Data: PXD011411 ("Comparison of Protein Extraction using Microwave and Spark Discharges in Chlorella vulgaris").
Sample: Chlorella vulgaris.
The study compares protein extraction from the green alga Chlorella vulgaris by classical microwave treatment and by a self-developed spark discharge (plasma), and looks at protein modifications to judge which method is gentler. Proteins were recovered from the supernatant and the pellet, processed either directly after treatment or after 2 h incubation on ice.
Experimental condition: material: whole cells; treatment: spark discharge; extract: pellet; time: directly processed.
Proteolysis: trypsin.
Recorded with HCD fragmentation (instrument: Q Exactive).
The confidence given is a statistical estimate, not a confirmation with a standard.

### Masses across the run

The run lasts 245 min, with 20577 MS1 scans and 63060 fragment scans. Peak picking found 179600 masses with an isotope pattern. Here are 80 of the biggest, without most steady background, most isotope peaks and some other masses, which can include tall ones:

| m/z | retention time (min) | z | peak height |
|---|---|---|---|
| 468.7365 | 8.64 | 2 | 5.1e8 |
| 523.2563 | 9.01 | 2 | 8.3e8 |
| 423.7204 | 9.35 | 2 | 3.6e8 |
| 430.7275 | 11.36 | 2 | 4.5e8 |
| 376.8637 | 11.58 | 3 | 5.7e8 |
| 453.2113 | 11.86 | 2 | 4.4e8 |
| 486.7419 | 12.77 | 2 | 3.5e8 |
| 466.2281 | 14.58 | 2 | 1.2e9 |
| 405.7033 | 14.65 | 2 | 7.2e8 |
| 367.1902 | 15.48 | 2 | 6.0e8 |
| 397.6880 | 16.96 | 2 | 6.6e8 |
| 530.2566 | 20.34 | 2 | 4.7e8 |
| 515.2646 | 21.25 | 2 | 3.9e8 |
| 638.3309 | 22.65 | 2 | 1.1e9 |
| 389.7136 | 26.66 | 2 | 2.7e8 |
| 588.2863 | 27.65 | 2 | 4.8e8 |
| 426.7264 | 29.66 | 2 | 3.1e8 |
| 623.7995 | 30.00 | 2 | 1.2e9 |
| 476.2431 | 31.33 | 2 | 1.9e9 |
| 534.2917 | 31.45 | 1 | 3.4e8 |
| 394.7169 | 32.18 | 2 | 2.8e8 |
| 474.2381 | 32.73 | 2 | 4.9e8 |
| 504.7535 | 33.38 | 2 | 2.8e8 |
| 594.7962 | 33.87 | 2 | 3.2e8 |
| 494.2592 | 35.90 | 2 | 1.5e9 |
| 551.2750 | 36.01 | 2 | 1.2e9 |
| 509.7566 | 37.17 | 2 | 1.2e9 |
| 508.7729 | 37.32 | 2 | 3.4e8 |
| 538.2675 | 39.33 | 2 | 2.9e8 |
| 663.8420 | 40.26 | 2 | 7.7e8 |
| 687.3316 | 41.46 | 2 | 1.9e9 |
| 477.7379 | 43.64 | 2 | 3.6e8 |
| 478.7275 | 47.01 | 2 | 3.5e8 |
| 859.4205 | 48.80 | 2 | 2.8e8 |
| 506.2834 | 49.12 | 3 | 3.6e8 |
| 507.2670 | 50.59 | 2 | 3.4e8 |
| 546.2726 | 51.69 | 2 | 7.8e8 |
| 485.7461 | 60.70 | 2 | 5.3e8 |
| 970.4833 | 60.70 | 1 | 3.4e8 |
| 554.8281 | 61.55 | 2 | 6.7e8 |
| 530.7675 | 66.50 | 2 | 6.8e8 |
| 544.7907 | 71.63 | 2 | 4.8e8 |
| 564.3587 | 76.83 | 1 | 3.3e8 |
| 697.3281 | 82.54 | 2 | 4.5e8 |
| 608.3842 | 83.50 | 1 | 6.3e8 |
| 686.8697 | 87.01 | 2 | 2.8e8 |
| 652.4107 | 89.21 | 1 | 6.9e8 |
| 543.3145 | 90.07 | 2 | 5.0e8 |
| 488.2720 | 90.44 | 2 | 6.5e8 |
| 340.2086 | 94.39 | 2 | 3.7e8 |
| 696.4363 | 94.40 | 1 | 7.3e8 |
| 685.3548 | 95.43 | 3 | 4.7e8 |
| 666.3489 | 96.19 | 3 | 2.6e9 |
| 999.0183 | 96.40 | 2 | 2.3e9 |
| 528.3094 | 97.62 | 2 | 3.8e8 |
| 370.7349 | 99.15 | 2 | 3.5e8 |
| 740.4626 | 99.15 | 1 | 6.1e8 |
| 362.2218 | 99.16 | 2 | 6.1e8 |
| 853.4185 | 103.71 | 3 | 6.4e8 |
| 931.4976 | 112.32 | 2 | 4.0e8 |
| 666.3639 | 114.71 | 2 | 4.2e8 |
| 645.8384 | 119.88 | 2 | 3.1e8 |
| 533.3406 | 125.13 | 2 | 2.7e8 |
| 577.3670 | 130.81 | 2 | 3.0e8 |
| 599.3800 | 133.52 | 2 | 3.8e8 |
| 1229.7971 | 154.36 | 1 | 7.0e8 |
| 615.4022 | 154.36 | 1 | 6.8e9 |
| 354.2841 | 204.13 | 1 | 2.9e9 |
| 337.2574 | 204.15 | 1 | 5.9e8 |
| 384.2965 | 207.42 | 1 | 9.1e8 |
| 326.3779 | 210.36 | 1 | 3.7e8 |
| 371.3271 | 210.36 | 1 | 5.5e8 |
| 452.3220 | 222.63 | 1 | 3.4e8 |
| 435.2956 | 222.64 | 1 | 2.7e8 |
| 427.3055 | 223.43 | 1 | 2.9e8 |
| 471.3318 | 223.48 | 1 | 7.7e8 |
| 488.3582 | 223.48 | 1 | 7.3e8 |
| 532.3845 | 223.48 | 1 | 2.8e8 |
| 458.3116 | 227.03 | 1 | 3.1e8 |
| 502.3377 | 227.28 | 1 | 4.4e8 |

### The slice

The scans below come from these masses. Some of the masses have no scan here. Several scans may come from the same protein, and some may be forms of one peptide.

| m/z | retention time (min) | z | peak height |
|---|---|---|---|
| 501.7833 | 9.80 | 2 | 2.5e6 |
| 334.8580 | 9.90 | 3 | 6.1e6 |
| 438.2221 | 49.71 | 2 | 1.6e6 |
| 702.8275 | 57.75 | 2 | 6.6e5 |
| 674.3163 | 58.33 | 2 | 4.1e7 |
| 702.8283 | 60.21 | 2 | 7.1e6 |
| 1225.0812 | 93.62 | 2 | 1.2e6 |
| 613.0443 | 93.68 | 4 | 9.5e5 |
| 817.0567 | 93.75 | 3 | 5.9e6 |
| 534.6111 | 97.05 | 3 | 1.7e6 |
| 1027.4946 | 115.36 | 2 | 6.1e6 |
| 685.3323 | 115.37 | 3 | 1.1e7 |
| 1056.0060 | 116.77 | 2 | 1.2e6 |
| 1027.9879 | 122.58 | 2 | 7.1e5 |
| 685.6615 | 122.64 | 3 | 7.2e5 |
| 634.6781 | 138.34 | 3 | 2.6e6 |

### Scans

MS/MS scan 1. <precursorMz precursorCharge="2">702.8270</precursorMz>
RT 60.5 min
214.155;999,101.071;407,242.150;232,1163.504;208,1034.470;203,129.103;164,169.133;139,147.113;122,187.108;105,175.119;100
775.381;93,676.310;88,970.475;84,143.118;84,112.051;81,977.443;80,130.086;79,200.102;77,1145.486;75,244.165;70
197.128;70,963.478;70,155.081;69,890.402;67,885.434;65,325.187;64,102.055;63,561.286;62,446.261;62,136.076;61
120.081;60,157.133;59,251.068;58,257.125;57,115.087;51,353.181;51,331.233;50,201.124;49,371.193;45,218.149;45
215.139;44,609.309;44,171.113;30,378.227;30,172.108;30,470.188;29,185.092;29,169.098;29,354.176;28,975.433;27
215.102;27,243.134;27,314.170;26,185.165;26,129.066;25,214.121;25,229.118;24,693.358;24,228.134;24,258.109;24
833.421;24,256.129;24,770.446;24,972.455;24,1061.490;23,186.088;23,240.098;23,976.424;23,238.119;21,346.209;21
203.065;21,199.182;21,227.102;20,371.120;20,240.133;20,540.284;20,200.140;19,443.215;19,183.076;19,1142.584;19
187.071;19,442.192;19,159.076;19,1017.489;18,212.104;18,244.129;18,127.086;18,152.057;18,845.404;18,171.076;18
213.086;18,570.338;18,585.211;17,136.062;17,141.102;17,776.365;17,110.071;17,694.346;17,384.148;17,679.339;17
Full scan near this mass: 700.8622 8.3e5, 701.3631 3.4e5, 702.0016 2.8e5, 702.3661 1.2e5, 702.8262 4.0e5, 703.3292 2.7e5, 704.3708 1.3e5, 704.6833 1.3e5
Explained peaks: 147.113: y_1 | 218.149: y_2 | 331.233: y_3 | 446.261: y_4 | 561.286: y_5 | 676.310: y_6 | 775.381: y_7 | 890.402: y_8 | 977.443: y_9 | 1034.470: y_10 | 1163.504: y_11 | 129.066: b_1 | 242.150: b_2 | 371.193: b_3 | 129.103: y_1-H2O | 130.086: y_1-NH3 | 200.140: y_2-H2O | 201.124: y_2-NH3 | 1145.486: y_11-H2O | 353.181: b_3-H2O | 101.071: a_1 | 214.155: a_2 | 159.076: internal EG-CO | 187.071: internal EG | 187.108: internal DV-CO | 203.065: internal SD | 215.102: internal DV | 215.139: internal LE-CO | 229.118: internal DL | 243.134: internal LE | 102.055: immonium E
Putative peptide: (cam)-ALEGSDVDDDLAK
Confidence: 80%
Not ruled out: none in contention
Source protein: Membrane-associated 30 kDa chloroplastic (D9Q98_001461, A0A9D4U1Y9), if the peptide is right

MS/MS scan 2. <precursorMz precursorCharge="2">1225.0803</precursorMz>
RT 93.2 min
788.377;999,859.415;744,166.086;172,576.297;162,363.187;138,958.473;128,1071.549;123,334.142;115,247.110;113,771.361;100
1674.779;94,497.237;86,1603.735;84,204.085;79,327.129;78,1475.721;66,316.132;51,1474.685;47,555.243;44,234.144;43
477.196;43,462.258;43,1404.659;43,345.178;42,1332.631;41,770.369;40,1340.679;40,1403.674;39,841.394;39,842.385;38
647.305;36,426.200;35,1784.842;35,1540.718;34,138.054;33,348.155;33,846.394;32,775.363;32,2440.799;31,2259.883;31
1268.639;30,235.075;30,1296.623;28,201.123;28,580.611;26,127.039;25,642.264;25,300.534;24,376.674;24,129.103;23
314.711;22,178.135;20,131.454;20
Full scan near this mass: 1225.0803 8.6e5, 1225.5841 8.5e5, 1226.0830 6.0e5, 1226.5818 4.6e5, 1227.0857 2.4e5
Explained peaks: 234.144: y_2 | 363.187: y_3 | 462.258: y_4 | 576.297: y_5 | 788.377: y_7 | 859.415: y_8 | 958.473: y_9 | 1071.549: y_10 | 1332.631: y_12 | 1403.674: y_13 | 1603.735: y_15 | 1674.779: y_16 | 247.110: b_2 | 334.142: b_3 | 647.305: b_6 | 775.363: b_7 | 846.394: b_8 | 129.103: y_1-H2O | 345.178: y_3-H2O | 770.369: y_7-H2O | 771.361: y_7-NH3 | 841.394: y_8-H2O | 842.385: y_8-NH3 | 1268.639: y_12-CH4SO | 1784.842: y_17-H2O | 316.132: b_3-H2O | 201.123: internal SL | 235.075: internal M(ox)S | 327.129: internal PDN | 348.155: internal M(ox)SL | 426.200: internal PDNV | 555.243: internal PDNVE
Putative peptide: VM(ox)SLEAQAEAANM(ox)LVAPDNVESK
Confidence: 99%
Not ruled out: none in contention
Source protein: Membrane-associated 30 kDa chloroplastic (D9Q98_001461, A0A9D4U1Y9)

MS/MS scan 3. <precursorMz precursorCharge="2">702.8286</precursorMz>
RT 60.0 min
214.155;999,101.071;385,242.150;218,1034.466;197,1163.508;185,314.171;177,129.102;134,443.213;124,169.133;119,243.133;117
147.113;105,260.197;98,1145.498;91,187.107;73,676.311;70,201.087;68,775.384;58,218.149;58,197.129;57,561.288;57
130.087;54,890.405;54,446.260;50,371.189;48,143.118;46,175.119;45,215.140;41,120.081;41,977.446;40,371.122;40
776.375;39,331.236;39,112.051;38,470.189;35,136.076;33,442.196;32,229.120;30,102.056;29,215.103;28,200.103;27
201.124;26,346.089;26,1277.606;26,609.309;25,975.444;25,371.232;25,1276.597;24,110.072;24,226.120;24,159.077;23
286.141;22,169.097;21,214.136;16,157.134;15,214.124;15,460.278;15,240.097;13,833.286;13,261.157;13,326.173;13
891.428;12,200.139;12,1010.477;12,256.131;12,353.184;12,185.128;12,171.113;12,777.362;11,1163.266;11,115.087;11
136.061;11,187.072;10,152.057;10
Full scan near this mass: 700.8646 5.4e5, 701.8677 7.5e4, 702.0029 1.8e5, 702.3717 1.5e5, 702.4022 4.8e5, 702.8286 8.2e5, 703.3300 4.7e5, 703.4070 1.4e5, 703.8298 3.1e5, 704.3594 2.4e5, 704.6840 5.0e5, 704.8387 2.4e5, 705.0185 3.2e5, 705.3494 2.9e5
Explained peaks: 147.113: y_1 | 218.149: y_2 | 331.236: y_3 | 446.260: y_4 | 561.288: y_5 | 676.311: y_6 | 775.384: y_7 | 890.405: y_8 | 977.446: y_9 | 1034.466: y_10 | 1163.508: y_11 | 1276.597: y_12 | 242.150: b_2 | 371.189: b_3 | 129.102: y_1-H2O | 130.087: y_1-NH3 | 200.139: y_2-H2O | 201.124: y_2-NH3 | 1145.498: y_11-H2O | 353.184: b_3-H2O | 101.071: a_1 | 214.155: a_2 | 157.134: internal LA-CO | 159.077: internal EG-CO | 185.128: internal LA | 187.072: internal EG | 187.107: internal DV-CO | 215.103: internal DV | 215.140: internal LE-CO | 229.120: internal DL | 243.133: internal LE | 346.089: internal DDD | 102.056: immonium E | 1277.606: y_12 M+1
Putative peptide: (cam)-ALEGSDVDDDLAK
Confidence: 80%
Not ruled out: none in contention
Source protein: Membrane-associated 30 kDa chloroplastic (D9Q98_001461, A0A9D4U1Y9), if the peptide is right

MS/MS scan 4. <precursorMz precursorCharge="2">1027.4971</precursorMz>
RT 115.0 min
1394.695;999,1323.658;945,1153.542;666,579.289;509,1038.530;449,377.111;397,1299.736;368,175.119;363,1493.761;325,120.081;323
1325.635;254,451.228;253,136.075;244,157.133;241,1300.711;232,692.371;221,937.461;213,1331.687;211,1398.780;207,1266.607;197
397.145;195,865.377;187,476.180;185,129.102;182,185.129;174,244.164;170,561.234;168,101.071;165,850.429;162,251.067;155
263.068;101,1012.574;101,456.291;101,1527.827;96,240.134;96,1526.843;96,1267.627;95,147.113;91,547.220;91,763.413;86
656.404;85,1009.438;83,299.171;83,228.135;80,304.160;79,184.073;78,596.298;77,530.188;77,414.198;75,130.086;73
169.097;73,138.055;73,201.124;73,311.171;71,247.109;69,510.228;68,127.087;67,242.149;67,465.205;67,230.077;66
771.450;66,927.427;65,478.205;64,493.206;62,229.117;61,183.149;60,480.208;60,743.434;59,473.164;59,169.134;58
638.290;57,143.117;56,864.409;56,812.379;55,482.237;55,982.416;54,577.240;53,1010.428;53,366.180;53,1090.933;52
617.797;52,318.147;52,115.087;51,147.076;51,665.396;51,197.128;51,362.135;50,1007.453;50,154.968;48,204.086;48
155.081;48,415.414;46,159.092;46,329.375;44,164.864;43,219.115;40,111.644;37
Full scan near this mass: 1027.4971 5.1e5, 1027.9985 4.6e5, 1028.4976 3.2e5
Explained peaks: 175.119: y_1 | 304.160: y_2 | 451.228: y_3 | 579.289: y_5 | 692.371: y_6 | 763.413: y_7 | 850.429: y_8 | 937.461: y_9 | 1038.530: y_10 | 1153.542: y_11 | 1266.607: y_12 | 1323.658: y_13 | 1394.695: y_14 | 1493.761: y_15 | 185.129: b_2 | 299.171: b_3 | 414.198: b_4 | 561.234: b_5 | 812.379: y_16-NH3(2+) | 157.133: a_2 | 201.124: internal LD-CO | 219.115: internal M(ox)V-CO | 228.135: internal IN | 229.117: internal LD | 230.077: internal ND | 242.149: internal AGL | 247.109: internal M(ox)V | 263.068: internal DM(ox) | 318.147: internal M(ox)VA | 362.135: internal DM(ox)V | 377.111: internal NDM(ox) | 476.180: internal NDM(ox)V | 120.081: immonium F
Putative peptide: AINDM(ox)VAGLDTSSALGAFER
Confidence: 99%
Not ruled out: none in contention
Source protein: Membrane-associated 30 kDa chloroplastic (D9Q98_001461, A0A9D4U1Y9)

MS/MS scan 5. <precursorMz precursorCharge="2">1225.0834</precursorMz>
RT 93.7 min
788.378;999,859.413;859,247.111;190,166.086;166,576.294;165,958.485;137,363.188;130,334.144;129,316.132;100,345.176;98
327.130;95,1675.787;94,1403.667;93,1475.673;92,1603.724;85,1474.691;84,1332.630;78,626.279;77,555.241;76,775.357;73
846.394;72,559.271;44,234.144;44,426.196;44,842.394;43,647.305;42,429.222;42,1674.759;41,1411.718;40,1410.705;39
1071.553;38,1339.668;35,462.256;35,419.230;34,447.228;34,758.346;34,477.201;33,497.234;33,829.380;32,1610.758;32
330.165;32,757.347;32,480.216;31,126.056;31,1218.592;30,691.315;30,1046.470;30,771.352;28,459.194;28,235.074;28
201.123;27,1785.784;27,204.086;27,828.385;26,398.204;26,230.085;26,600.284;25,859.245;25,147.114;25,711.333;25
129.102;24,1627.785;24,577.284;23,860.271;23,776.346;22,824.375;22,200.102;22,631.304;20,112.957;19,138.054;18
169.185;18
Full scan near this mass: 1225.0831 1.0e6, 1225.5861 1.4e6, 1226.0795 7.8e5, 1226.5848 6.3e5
Same precursor as scan 2. Shared peaks include that scan's y_4, y_5, y_7, y_8, y_9, y_10, y_12 and y_13.
Explained peaks: 147.114: y_1 | 234.144: y_2 | 363.188: y_3 | 462.256: y_4 | 576.294: y_5 | 691.315: y_6 | 788.378: y_7 | 859.413: y_8 | 958.485: y_9 | 1071.553: y_10 | 1218.592: y_11 | 1332.630: y_12 | 1403.667: y_13 | 247.111: b_2 | 334.144: b_3 | 447.228: b_4 | 647.305: b_6 | 775.357: b_7 | 846.394: b_8 | 1046.470: b_10 | 129.102: y_1-H2O | 345.176: y_3-H2O | 559.271: y_5-NH3 | 771.352: y_7-NH3 | 842.394: y_8-NH3 | 316.132: b_3-H2O | 429.222: b_4-H2O | 757.347: b_7-H2O | 758.346: b_7-NH3 | 828.385: b_8-H2O | 829.380: b_8-NH3 | 419.230: a_4 | 200.102: internal AQ | 201.123: internal SL | 235.074: internal M(ox)S | 327.130: internal PDN | 330.165: internal SLE | 426.196: internal PDNV | 477.201: internal M(ox)SLE | 555.241: internal PDNVE
Putative peptide: VM(ox)SLEAQAEAANM(ox)LVAPDNVESK
Confidence: 99%
Not ruled out: none in contention
Source protein: Membrane-associated 30 kDa chloroplastic (D9Q98_001461, A0A9D4U1Y9)

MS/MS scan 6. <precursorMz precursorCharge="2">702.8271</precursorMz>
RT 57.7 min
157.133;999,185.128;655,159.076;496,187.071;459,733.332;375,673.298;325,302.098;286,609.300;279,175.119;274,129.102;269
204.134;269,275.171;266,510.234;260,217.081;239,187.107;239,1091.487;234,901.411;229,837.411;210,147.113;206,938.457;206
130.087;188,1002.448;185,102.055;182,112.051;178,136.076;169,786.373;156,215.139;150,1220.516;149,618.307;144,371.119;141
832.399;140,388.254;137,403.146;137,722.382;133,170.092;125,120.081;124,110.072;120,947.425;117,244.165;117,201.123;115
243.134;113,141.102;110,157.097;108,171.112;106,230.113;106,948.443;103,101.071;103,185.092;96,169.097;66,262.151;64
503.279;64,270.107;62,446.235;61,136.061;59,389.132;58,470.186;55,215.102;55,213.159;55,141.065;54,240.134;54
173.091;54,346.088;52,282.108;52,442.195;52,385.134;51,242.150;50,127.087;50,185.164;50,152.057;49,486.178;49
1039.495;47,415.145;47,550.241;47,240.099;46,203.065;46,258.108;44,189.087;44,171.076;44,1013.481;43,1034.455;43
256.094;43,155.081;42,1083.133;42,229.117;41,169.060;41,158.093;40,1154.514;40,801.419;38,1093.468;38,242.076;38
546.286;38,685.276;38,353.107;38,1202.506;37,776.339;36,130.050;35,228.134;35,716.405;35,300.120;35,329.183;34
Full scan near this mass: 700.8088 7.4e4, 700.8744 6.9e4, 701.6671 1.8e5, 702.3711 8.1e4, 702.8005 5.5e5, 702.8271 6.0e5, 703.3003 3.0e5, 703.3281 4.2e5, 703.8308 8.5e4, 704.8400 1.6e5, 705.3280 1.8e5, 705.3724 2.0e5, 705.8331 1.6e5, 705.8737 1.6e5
Explained peaks: nothing assigned
Putative peptide: unidentified

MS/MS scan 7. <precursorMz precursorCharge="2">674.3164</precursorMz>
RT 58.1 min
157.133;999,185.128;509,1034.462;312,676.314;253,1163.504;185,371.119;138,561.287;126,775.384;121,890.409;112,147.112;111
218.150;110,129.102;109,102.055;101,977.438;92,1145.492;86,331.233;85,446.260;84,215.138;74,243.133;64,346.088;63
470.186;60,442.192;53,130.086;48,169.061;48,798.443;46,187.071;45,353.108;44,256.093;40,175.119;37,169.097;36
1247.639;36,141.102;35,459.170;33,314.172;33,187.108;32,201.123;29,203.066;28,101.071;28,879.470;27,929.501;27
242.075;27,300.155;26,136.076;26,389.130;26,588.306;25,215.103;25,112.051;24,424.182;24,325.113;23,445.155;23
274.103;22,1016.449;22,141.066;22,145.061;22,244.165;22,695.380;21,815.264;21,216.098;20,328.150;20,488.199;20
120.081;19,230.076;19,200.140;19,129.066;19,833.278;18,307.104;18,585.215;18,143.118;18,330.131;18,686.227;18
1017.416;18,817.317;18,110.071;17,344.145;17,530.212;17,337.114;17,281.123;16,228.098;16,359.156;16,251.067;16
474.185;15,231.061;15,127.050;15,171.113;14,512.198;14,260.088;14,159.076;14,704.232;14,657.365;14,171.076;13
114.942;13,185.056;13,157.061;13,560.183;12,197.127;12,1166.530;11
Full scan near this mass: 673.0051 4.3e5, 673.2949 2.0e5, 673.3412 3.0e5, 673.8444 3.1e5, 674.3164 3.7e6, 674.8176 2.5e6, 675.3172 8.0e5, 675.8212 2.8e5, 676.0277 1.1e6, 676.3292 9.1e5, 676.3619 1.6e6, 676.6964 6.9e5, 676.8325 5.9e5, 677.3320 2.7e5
Explained peaks: 147.112: y_1 | 218.150: y_2 | 331.233: y_3 | 446.260: y_4 | 561.287: y_5 | 676.314: y_6 | 775.384: y_7 | 890.409: y_8 | 977.438: y_9 | 1034.462: y_10 | 1163.504: y_11 | 185.128: b_2 | 314.172: b_3 | 129.102: y_1-H2O | 130.086: y_1-NH3 | 200.140: y_2-H2O | 201.123: y_2-NH3 | 1016.449: y_10-H2O | 1145.492: y_11-H2O | 157.133: a_2 | 127.050: internal GS-H2O | 145.061: internal GS | 159.076: internal EG-CO | 169.061: internal EG-H2O | 185.056: internal SD-H2O | 187.071: internal EG | 187.108: internal DV-CO | 203.066: internal SD | 215.103: internal DV | 215.138: internal LE-CO | 231.061: internal DD | 242.075: internal GSD-H2O | 243.133: internal LE | 256.093: internal EGS-H2O | 260.088: internal GSD | 274.103: internal EGS | 300.155: internal LEG | 330.131: internal DVD | 344.145: internal DDL | 346.088: internal DDD | 359.156: internal GSDV | 389.130: internal EGSD | 445.155: internal DVDD | 459.170: internal DDDL | 102.055: immonium E
Putative peptide: ALEGSDVDDDLAK
Confidence: 99%
Not ruled out: none in contention
Source protein: Membrane-associated 30 kDa chloroplastic (D9Q98_001461, A0A9D4U1Y9)

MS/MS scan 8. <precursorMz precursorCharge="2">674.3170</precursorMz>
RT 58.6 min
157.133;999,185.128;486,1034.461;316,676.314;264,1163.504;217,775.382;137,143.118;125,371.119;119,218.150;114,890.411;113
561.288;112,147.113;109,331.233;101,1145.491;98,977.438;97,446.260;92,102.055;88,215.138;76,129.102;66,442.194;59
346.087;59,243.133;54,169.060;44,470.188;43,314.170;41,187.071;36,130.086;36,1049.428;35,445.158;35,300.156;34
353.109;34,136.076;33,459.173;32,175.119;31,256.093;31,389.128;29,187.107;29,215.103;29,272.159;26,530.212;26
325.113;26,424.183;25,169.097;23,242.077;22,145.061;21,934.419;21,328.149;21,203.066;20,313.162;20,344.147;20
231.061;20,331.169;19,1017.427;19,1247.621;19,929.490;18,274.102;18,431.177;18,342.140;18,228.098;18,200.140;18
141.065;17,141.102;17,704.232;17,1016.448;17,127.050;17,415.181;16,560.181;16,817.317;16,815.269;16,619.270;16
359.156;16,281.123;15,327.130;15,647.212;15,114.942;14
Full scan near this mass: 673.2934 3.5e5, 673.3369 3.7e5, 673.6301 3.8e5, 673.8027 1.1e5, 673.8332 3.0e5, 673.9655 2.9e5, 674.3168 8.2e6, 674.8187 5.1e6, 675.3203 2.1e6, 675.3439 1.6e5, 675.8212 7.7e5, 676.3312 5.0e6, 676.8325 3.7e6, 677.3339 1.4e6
Same precursor as scan 7. Recurring here: scan 7's y_4, y_5, y_6, y_7, y_8, y_9, y_10 and y_11.
Explained peaks: 147.113: y_1 | 218.150: y_2 | 331.233: y_3 | 446.260: y_4 | 561.288: y_5 | 676.314: y_6 | 775.382: y_7 | 890.411: y_8 | 977.438: y_9 | 1034.461: y_10 | 1163.504: y_11 | 185.128: b_2 | 314.170: b_3 | 129.102: y_1-H2O | 130.086: y_1-NH3 | 200.140: y_2-H2O | 1016.448: y_10-H2O | 1017.427: y_10-NH3 | 1145.491: y_11-H2O | 157.133: a_2 | 127.050: internal GS-H2O | 145.061: internal GS | 169.060: internal EG-H2O | 187.071: internal EG | 187.107: internal DV-CO | 203.066: internal SD | 215.103: internal DV | 215.138: internal LE-CO | 231.061: internal DD | 243.133: internal LE | 256.093: internal EGS-H2O | 274.102: internal EGS | 300.156: internal LEG | 344.147: internal DDL | 346.087: internal DDD | 359.156: internal GSDV | 389.128: internal EGSD | 415.181: internal DDLA | 445.158: internal DVDD | 459.173: internal DDDL | 102.055: immonium E
Putative peptide: ALEGSDVDDDLAK
Confidence: 99%
Not ruled out: none in contention
Source protein: Membrane-associated 30 kDa chloroplastic (D9Q98_001461, A0A9D4U1Y9)

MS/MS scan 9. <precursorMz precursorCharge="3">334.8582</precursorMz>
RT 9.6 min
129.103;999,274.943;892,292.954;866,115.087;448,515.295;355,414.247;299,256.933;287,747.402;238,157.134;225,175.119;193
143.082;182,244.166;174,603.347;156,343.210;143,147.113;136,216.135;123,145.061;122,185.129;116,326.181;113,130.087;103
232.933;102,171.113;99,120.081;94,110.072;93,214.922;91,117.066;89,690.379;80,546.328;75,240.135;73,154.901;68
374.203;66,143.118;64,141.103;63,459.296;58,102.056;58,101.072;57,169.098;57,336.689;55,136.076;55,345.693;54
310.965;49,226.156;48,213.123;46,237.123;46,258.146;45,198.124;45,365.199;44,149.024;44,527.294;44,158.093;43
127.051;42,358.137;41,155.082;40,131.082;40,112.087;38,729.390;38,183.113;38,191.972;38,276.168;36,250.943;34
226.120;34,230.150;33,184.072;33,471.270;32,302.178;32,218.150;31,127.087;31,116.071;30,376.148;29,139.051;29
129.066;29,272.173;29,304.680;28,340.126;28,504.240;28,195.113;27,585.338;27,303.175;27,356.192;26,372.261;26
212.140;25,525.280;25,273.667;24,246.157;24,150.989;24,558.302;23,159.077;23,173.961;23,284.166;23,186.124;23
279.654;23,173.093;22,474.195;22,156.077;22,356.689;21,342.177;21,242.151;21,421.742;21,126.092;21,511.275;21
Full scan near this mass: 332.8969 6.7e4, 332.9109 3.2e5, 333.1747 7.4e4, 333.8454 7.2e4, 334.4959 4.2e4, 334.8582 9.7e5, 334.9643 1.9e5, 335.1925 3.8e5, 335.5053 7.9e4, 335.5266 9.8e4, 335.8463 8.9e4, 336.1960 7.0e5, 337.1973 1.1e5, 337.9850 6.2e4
Explained peaks: 147.113: y_1 | 244.166: y_2 | 372.261: y_3 | 459.296: y_4 | 230.150: y_4(2+) | 546.328: y_5 | 273.667: y_5(2+) | 603.347: y_6 | 302.178: y_6(2+) | 690.379: y_7 | 345.693: y_7(2+) | 747.402: y_8 | 374.203: y_8(2+) | 143.082: b_2 | 129.103: y_1-H2O | 130.087: y_1-NH3 | 226.156: y_2-H2O | 585.338: y_6-H2O | 336.689: y_7-H2O(2+) | 729.390: y_8-H2O | 365.199: y_8-H2O(2+) | 421.742: y_9-H2O(2+) | 115.087: a_2 | 240.135: internal LGS-H2O | 242.151: internal ALG | 258.146: internal LGS
Putative peptide: AALGSGSSKPK
Confidence: 99%
Not ruled out: none in contention
Source protein: Membrane-associated 30 kDa chloroplastic (D9Q98_001461, A0A9D4U1Y9)

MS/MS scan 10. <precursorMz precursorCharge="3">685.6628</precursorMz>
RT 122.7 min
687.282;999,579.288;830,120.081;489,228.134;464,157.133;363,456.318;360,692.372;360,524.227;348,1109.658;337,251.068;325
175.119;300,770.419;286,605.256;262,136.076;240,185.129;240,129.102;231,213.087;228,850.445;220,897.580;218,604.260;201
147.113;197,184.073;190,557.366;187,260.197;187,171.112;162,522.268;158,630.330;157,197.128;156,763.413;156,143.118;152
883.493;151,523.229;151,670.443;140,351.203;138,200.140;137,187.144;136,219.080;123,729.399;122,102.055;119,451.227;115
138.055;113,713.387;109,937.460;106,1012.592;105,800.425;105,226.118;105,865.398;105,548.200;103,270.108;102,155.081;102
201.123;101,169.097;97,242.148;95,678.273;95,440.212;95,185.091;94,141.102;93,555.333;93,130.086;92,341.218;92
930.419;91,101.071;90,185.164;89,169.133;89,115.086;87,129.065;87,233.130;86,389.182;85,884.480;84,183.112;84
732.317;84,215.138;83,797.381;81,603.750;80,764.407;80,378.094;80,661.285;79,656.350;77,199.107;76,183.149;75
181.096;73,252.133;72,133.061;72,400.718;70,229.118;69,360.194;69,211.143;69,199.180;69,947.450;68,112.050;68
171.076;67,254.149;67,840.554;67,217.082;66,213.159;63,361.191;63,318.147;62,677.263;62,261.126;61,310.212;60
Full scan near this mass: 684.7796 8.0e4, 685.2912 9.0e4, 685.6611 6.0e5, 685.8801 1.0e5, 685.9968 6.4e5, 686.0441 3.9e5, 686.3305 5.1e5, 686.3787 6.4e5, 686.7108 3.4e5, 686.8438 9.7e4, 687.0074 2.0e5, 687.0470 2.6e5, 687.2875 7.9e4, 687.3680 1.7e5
Compared with scan 4, the neutral mass is about 0.99 Da heavier. Recurring here: that scan's b_2, y_1, y_3, y_5, y_6, y_7, y_8 and y_9.
Explained peaks: 175.119: y_1 | 451.227: y_3 | 226.118: y_3(2+) | 522.268: y_4 | 579.288: y_5 | 692.372: y_6 | 763.413: y_7 | 850.445: y_8 | 937.460: y_9 | 185.129: b_2 | 661.285: b_6 | 732.317: b_7 | 157.133: a_2 | 228.134: internal VAG | 242.148: internal AGL | 318.147: internal M(ox)VA | 341.218: internal VAGL | 378.094: internal N(deam)DM(ox) | 102.055: immonium E | 120.081: immonium F
Putative peptide: AIN(deam)DM(ox)VAGLDTSSALGAFER
Confidence: 95%
Not ruled out: none in contention
Source protein: Membrane-associated 30 kDa chloroplastic (D9Q98_001461, A0A9D4U1Y9)

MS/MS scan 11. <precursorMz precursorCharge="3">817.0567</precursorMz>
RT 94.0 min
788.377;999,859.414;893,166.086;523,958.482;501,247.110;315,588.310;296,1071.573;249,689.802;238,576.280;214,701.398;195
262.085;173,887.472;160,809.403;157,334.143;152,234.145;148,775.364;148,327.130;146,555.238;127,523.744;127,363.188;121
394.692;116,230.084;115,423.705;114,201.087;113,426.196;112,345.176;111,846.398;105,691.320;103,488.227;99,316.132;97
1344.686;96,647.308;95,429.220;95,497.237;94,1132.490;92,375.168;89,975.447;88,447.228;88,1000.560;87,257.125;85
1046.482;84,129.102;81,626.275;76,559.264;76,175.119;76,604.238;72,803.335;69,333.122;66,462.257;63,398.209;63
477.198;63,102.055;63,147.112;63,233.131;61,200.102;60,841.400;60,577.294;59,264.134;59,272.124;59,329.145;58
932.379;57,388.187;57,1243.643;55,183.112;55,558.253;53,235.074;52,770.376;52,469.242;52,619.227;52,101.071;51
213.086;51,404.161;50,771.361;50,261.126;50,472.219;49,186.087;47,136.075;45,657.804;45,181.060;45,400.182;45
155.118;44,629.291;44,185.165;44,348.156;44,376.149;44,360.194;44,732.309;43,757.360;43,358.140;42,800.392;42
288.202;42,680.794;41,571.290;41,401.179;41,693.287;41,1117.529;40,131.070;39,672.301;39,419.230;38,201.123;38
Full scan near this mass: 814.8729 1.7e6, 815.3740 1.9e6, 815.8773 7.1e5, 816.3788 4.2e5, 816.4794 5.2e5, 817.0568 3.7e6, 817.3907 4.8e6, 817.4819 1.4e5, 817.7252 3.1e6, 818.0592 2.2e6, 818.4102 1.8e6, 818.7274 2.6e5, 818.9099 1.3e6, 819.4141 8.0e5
The same neutral mass as scan 2, in a different charge state. The peaks in common include scan 2's b_8, y_2, y_3, y_4, y_7, y_8, y_9 and y_10.
Explained peaks: 147.112: y_1 | 234.145: y_2 | 363.188: y_3 | 462.257: y_4 | 691.320: y_6 | 788.377: y_7 | 394.692: y_7(2+) | 859.414: y_8 | 958.482: y_9 | 1071.573: y_10 | 247.110: b_2 | 334.143: b_3 | 447.228: b_4 | 647.308: b_6 | 775.364: b_7 | 846.398: b_8 | 975.447: b_9 | 1046.482: b_10 | 1117.529: b_11 | 129.102: y_1-H2O | 345.176: y_3-H2O | 770.376: y_7-H2O | 771.361: y_7-NH3 | 841.400: y_8-H2O | 183.112: b_2-CH4SO | 316.132: b_3-H2O | 429.220: b_4-H2O | 558.253: b_5-H2O | 629.291: b_6-H2O | 757.360: b_7-H2O | 419.230: a_4 | 186.087: internal AN | 200.102: internal AQ | 201.087: internal EA | 201.123: internal SL | 213.086: internal PD | 233.131: internal M(ox)L-CO | 235.074: internal M(ox)S | 257.125: internal AAN | 261.126: internal M(ox)L | 262.085: internal NM(ox) | 272.124: internal AEA | 327.130: internal PDN | 329.145: internal EAQ | 333.122: internal ANM(ox) | 348.156: internal M(ox)SL | 360.194: internal M(ox)LV | 375.168: internal NM(ox)L | 400.182: internal EAQA | 404.161: internal AANM(ox) | 426.196: internal PDNV | 477.198: internal M(ox)SLE | 555.238: internal PDNVE | 101.071: immonium Q | 102.055: immonium E
Putative peptide: VM(ox)SLEAQAEAANM(ox)LVAPDNVESK
Confidence: 99%
Not ruled out: none in contention
Source protein: Membrane-associated 30 kDa chloroplastic (D9Q98_001461, A0A9D4U1Y9)

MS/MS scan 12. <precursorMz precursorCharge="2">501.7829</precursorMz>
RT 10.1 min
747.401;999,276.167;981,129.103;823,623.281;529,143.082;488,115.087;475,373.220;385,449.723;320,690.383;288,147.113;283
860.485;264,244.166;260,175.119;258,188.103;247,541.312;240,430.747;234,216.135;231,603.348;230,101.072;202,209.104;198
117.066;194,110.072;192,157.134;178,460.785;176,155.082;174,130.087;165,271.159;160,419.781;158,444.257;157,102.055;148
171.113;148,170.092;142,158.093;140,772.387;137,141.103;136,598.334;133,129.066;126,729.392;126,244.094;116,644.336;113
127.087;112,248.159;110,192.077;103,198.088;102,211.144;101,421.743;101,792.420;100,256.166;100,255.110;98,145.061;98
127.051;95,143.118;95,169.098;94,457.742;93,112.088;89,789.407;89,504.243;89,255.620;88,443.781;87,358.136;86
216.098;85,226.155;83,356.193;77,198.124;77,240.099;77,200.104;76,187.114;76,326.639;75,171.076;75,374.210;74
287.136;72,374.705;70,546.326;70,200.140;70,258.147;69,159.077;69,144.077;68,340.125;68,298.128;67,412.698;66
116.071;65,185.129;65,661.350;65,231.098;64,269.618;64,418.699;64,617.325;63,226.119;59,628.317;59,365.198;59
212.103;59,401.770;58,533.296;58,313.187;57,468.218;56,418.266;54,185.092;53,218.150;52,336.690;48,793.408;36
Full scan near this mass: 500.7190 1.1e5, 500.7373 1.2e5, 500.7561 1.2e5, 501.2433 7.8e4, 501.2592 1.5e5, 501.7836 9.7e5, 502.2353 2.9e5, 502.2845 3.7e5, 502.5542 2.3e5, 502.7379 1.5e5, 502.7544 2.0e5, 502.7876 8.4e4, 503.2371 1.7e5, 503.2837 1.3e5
The same neutral mass as scan 9, at another charge. Shared peaks include that scan's b_2, y_1, y_2, y_5, y_6, y_7 and y_8.
Explained peaks: 147.113: y_1 | 244.166: y_2 | 546.326: y_5 | 603.348: y_6 | 690.383: y_7 | 747.401: y_8 | 860.485: y_9 | 430.747: y_9(2+) | 143.082: b_2 | 256.166: b_3 | 313.187: b_4 | 129.103: y_1-H2O | 130.087: y_1-NH3 | 226.155: y_2-H2O | 336.690: y_7-H2O(2+) | 729.392: y_8-H2O | 365.198: y_8-H2O(2+) | 421.743: y_9-H2O(2+) | 115.087: a_2 | 258.147: internal LGS
Putative peptide: AALGSGSSKPK
Confidence: 99%
Not ruled out: none in contention
Source protein: Membrane-associated 30 kDa chloroplastic (D9Q98_001461, A0A9D4U1Y9)

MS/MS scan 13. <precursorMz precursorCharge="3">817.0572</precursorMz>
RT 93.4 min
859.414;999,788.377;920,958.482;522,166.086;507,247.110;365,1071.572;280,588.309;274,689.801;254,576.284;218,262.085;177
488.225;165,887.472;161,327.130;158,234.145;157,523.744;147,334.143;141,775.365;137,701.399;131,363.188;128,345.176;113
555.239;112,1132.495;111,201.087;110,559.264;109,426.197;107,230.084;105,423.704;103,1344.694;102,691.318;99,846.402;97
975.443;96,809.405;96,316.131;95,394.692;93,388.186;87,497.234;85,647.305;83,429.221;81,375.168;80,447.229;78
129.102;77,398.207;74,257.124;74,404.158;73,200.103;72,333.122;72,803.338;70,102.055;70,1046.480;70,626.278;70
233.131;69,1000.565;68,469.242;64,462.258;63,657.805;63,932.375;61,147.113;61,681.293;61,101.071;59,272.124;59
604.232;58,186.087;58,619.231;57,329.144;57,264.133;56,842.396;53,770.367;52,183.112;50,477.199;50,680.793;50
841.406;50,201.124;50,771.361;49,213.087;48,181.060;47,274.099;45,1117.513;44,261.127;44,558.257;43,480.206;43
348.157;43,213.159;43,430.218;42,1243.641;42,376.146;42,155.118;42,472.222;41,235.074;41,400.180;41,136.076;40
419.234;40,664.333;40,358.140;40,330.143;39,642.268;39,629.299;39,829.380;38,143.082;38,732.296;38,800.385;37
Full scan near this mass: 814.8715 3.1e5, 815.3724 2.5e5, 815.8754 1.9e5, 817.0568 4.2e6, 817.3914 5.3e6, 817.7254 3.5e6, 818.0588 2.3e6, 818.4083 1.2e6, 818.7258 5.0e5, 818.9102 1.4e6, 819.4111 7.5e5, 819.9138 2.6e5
Same precursor as scan 11. Shared peaks include scan 11's y_3, y_4, y_6, y_7, y_7(2+), y_8, y_9 and y_10.
Explained peaks: 147.113: y_1 | 234.145: y_2 | 363.188: y_3 | 462.258: y_4 | 691.318: y_6 | 788.377: y_7 | 394.692: y_7(2+) | 859.414: y_8 | 958.482: y_9 | 1071.572: y_10 | 247.110: b_2 | 334.143: b_3 | 447.229: b_4 | 647.305: b_6 | 775.365: b_7 | 846.402: b_8 | 975.443: b_9 | 1046.480: b_10 | 1117.513: b_11 | 129.102: y_1-H2O | 345.176: y_3-H2O | 770.367: y_7-H2O | 841.406: y_8-H2O | 183.112: b_2-CH4SO | 316.131: b_3-H2O | 558.257: b_5-H2O | 629.299: b_6-H2O | 829.380: b_8-NH3 | 419.234: a_4 | 143.082: internal AA | 186.087: internal AN | 200.103: internal AQ | 201.087: internal EA | 201.124: internal SL | 213.087: internal PD | 213.159: internal LV | 233.131: internal M(ox)L-CO | 235.074: internal M(ox)S | 257.124: internal AAN | 261.127: internal M(ox)L | 262.085: internal NM(ox) | 272.124: internal AEA | 327.130: internal PDN | 329.144: internal EAQ | 333.122: internal ANM(ox) | 348.157: internal M(ox)SL | 375.168: internal NM(ox)L | 400.180: internal EAQA | 404.158: internal AANM(ox) | 426.197: internal PDNV | 477.199: internal M(ox)SLE | 555.239: internal PDNVE | 642.268: internal PDNVES | 101.071: immonium Q | 102.055: immonium E
Putative peptide: VM(ox)SLEAQAEAANM(ox)LVAPDNVESK
Confidence: 99%
Not ruled out: none in contention
Source protein: Membrane-associated 30 kDa chloroplastic (D9Q98_001461, A0A9D4U1Y9)

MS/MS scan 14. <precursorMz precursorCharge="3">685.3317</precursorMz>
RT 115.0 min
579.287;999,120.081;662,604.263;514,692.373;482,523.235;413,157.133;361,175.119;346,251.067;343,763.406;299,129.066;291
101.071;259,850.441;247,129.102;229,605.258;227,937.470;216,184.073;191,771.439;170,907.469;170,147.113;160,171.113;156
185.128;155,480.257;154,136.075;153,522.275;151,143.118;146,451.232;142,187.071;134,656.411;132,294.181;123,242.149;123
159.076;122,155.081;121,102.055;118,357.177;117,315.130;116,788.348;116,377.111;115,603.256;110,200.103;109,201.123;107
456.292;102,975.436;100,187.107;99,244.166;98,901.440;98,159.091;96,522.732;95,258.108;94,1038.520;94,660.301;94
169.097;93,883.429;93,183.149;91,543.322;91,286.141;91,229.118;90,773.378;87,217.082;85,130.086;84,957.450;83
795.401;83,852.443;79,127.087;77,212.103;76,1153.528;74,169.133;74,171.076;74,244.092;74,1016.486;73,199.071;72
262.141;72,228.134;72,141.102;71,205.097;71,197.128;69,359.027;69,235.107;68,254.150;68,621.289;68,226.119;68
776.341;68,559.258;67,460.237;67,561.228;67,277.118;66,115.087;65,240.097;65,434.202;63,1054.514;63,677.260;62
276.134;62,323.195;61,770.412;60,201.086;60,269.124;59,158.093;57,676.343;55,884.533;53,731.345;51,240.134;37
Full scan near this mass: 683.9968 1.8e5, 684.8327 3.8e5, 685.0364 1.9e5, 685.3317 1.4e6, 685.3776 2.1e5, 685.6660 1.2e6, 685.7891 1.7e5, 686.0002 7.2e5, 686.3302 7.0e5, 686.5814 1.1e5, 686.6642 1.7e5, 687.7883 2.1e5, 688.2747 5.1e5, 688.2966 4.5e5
Same neutral mass as scan 4, at another charge and at about the same time. Shared peaks include that scan's y_3, y_5, y_6, y_7, y_8, y_9, y_10 and y_11.
Explained peaks: 175.119: y_1 | 451.232: y_3 | 226.119: y_3(2+) | 522.275: y_4 | 579.287: y_5 | 692.373: y_6 | 763.406: y_7 | 850.441: y_8 | 937.470: y_9 | 1038.520: y_10 | 1153.528: y_11 | 185.128: b_2 | 561.228: b_5 | 660.301: b_6 | 731.345: b_7 | 788.348: b_8 | 901.440: b_9 | 1016.486: b_10 | 158.093: y_1-NH3 | 434.202: y_3-NH3 | 460.237: y_9-H2O(2+) | 883.429: b_9-H2O | 157.133: a_2 | 228.134: internal VAG | 242.149: internal AGL | 276.134: internal GAF | 286.141: internal GLD | 357.177: internal AGLD | 377.111: internal NDM(ox) | 102.055: immonium E | 120.081: immonium F
Putative peptide: AINDM(ox)VAGLDTSSALGAFER
Confidence: 99%
Not ruled out: none in contention
Source protein: Membrane-associated 30 kDa chloroplastic (D9Q98_001461, A0A9D4U1Y9)

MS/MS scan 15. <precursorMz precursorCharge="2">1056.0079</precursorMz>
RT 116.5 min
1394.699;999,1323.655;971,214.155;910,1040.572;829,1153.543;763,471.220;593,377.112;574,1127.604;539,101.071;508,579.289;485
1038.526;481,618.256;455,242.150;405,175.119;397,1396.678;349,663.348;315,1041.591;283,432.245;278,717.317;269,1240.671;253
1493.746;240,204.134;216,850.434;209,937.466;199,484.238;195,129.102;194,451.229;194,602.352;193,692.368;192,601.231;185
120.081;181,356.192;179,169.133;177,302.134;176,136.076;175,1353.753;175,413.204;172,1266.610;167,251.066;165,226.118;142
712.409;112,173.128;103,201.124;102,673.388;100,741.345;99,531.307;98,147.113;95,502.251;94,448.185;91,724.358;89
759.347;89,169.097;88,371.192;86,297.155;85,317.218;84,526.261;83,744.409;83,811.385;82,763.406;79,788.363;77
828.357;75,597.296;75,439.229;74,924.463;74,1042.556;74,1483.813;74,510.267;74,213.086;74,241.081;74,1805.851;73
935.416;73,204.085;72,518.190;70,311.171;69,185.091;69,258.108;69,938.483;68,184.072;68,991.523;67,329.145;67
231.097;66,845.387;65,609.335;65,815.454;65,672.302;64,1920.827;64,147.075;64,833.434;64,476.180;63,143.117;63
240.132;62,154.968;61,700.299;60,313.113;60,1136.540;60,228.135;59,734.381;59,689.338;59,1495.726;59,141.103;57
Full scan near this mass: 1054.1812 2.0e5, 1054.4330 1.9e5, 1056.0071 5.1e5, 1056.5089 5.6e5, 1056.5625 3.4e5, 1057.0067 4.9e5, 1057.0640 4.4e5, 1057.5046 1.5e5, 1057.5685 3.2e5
Relative to scan 4, the neutral mass is about 57.02 Da heavier. Recurring here: scan 4's y_8, y_9, y_10, y_11, y_12, y_13, y_14 and y_15. Moved by the same mass: that scan's b_2 to 242.150, b_3 to 356.192, b_4 to 471.220, b_5 to 618.256.
Explained peaks: 175.119: y_1 | 451.229: y_3 | 579.289: y_5 | 692.368: y_6 | 763.406: y_7 | 850.434: y_8 | 937.466: y_9 | 1038.526: y_10 | 1153.543: y_11 | 1266.610: y_12 | 1323.655: y_13 | 1394.699: y_14 | 1493.746: y_15 | 242.150: b_2 | 356.192: b_3 | 471.220: b_4 | 618.256: b_5 | 717.317: b_6 | 788.363: b_7 | 845.387: b_8 | 1136.540: y_11-NH3 | 689.338: y_14-NH3(2+) | 601.231: b_5-NH3 | 700.299: b_6-NH3 | 724.358: b_7-CH4SO | 828.357: b_8-NH3 | 101.071: a_1 | 214.155: a_2 | 228.135: internal IN | 377.112: internal NDM(ox) | 476.180: internal NDM(ox)V | 120.081: immonium F
Putative peptide: (cam)-AINDM(ox)VAGLDTSSALGAFER
Confidence: 65%
Not ruled out: none in contention
Source protein: Membrane-associated 30 kDa chloroplastic (D9Q98_001461, A0A9D4U1Y9), if the peptide is right

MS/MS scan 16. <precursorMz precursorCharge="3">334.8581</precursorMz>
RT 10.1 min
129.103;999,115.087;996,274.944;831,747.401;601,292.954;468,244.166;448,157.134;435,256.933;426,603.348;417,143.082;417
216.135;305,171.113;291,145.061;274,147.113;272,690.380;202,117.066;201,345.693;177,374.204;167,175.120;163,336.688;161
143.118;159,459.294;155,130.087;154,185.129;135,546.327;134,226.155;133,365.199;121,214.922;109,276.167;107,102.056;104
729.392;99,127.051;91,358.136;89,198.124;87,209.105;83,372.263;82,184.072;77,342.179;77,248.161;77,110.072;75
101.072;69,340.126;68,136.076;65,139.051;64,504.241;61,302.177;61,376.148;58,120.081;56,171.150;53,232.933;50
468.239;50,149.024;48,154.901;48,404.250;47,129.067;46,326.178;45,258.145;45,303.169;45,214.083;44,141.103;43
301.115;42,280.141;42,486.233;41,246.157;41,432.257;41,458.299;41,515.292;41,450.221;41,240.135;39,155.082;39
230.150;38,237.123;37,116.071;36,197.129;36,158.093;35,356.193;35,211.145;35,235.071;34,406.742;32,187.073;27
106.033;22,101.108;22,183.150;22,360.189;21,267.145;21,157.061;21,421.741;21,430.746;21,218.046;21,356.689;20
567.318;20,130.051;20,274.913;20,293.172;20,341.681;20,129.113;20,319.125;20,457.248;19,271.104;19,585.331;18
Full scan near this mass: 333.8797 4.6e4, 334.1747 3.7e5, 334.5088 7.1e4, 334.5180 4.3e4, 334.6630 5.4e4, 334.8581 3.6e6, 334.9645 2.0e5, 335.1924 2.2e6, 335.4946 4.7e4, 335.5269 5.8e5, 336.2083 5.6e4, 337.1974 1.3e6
The same precursor as scan 9. Recurring here: that scan's y_4(2+), y_5, y_6, y_6(2+), y_7, y_7(2+), y_8 and y_8(2+).
Explained peaks: 147.113: y_1 | 244.166: y_2 | 372.263: y_3 | 459.294: y_4 | 230.150: y_4(2+) | 546.327: y_5 | 603.348: y_6 | 302.177: y_6(2+) | 690.380: y_7 | 345.693: y_7(2+) | 747.401: y_8 | 374.204: y_8(2+) | 430.746: y_9(2+) | 143.082: b_2 | 129.103: y_1-H2O | 130.087: y_1-NH3 | 226.155: y_2-H2O | 585.331: y_6-H2O | 293.172: y_6-H2O(2+) | 336.688: y_7-H2O(2+) | 729.392: y_8-H2O | 365.199: y_8-H2O(2+) | 421.741: y_9-H2O(2+) | 115.087: a_2 | 240.135: internal LGS-H2O | 258.145: internal LGS | 303.169: internal SSK | 319.125: internal SGSS | 360.189: internal GSSK | 101.108: immonium K
Putative peptide: AALGSGSSKPK
Confidence: 99%
Not ruled out: none in contention
Source protein: Membrane-associated 30 kDa chloroplastic (D9Q98_001461, A0A9D4U1Y9)

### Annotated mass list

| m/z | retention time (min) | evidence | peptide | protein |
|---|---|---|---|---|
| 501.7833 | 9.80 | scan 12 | AALGSGSSKPK | Membrane-associated 30 kDa chloroplastic (A0A9D4U1Y9) |
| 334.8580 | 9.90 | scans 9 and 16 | AALGSGSSKPK | Membrane-associated 30 kDa chloroplastic (A0A9D4U1Y9) |
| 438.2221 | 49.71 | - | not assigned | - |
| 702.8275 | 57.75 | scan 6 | not assigned | - |
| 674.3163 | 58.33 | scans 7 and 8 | ALEGSDVDDDLAK | Membrane-associated 30 kDa chloroplastic (A0A9D4U1Y9) |
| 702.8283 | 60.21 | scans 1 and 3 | (cam)-ALEGSDVDDDLAK (uncertain) | Membrane-associated 30 kDa chloroplastic (A0A9D4U1Y9), if the peptide is right |
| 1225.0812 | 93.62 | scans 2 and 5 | VM(ox)SLEAQAEAANM(ox)LVAPDNVESK | Membrane-associated 30 kDa chloroplastic (A0A9D4U1Y9) |
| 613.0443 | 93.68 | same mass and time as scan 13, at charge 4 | VM(ox)SLEAQAEAANM(ox)LVAPDNVESK | Membrane-associated 30 kDa chloroplastic (A0A9D4U1Y9) |
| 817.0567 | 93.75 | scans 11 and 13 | VM(ox)SLEAQAEAANM(ox)LVAPDNVESK | Membrane-associated 30 kDa chloroplastic (A0A9D4U1Y9) |
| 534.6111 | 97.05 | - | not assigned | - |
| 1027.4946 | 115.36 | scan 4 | AINDM(ox)VAGLDTSSALGAFER | Membrane-associated 30 kDa chloroplastic (A0A9D4U1Y9) |
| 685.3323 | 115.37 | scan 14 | AINDM(ox)VAGLDTSSALGAFER | Membrane-associated 30 kDa chloroplastic (A0A9D4U1Y9) |
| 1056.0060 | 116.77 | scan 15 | (cam)-AINDM(ox)VAGLDTSSALGAFER (uncertain) | Membrane-associated 30 kDa chloroplastic (A0A9D4U1Y9), if the peptide is right |
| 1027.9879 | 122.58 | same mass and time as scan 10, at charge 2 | AIN(deam)DM(ox)VAGLDTSSALGAFER | Membrane-associated 30 kDa chloroplastic (A0A9D4U1Y9) |
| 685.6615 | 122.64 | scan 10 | AIN(deam)DM(ox)VAGLDTSSALGAFER | Membrane-associated 30 kDa chloroplastic (A0A9D4U1Y9) |
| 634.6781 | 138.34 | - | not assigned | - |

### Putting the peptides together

- Scans 2, 4, 5, 7, 8, 9, 10, 11, 12, 13, 14 and 16: 4 peptides of Membrane-associated 30 kDa chloroplastic (D9Q98_001461, A0A9D4U1Y9). These scans cover residues 206-225, 230-252, 255-267 and 270-280 of its 307 residues. Scans 1, 3 and 15 may belong here too.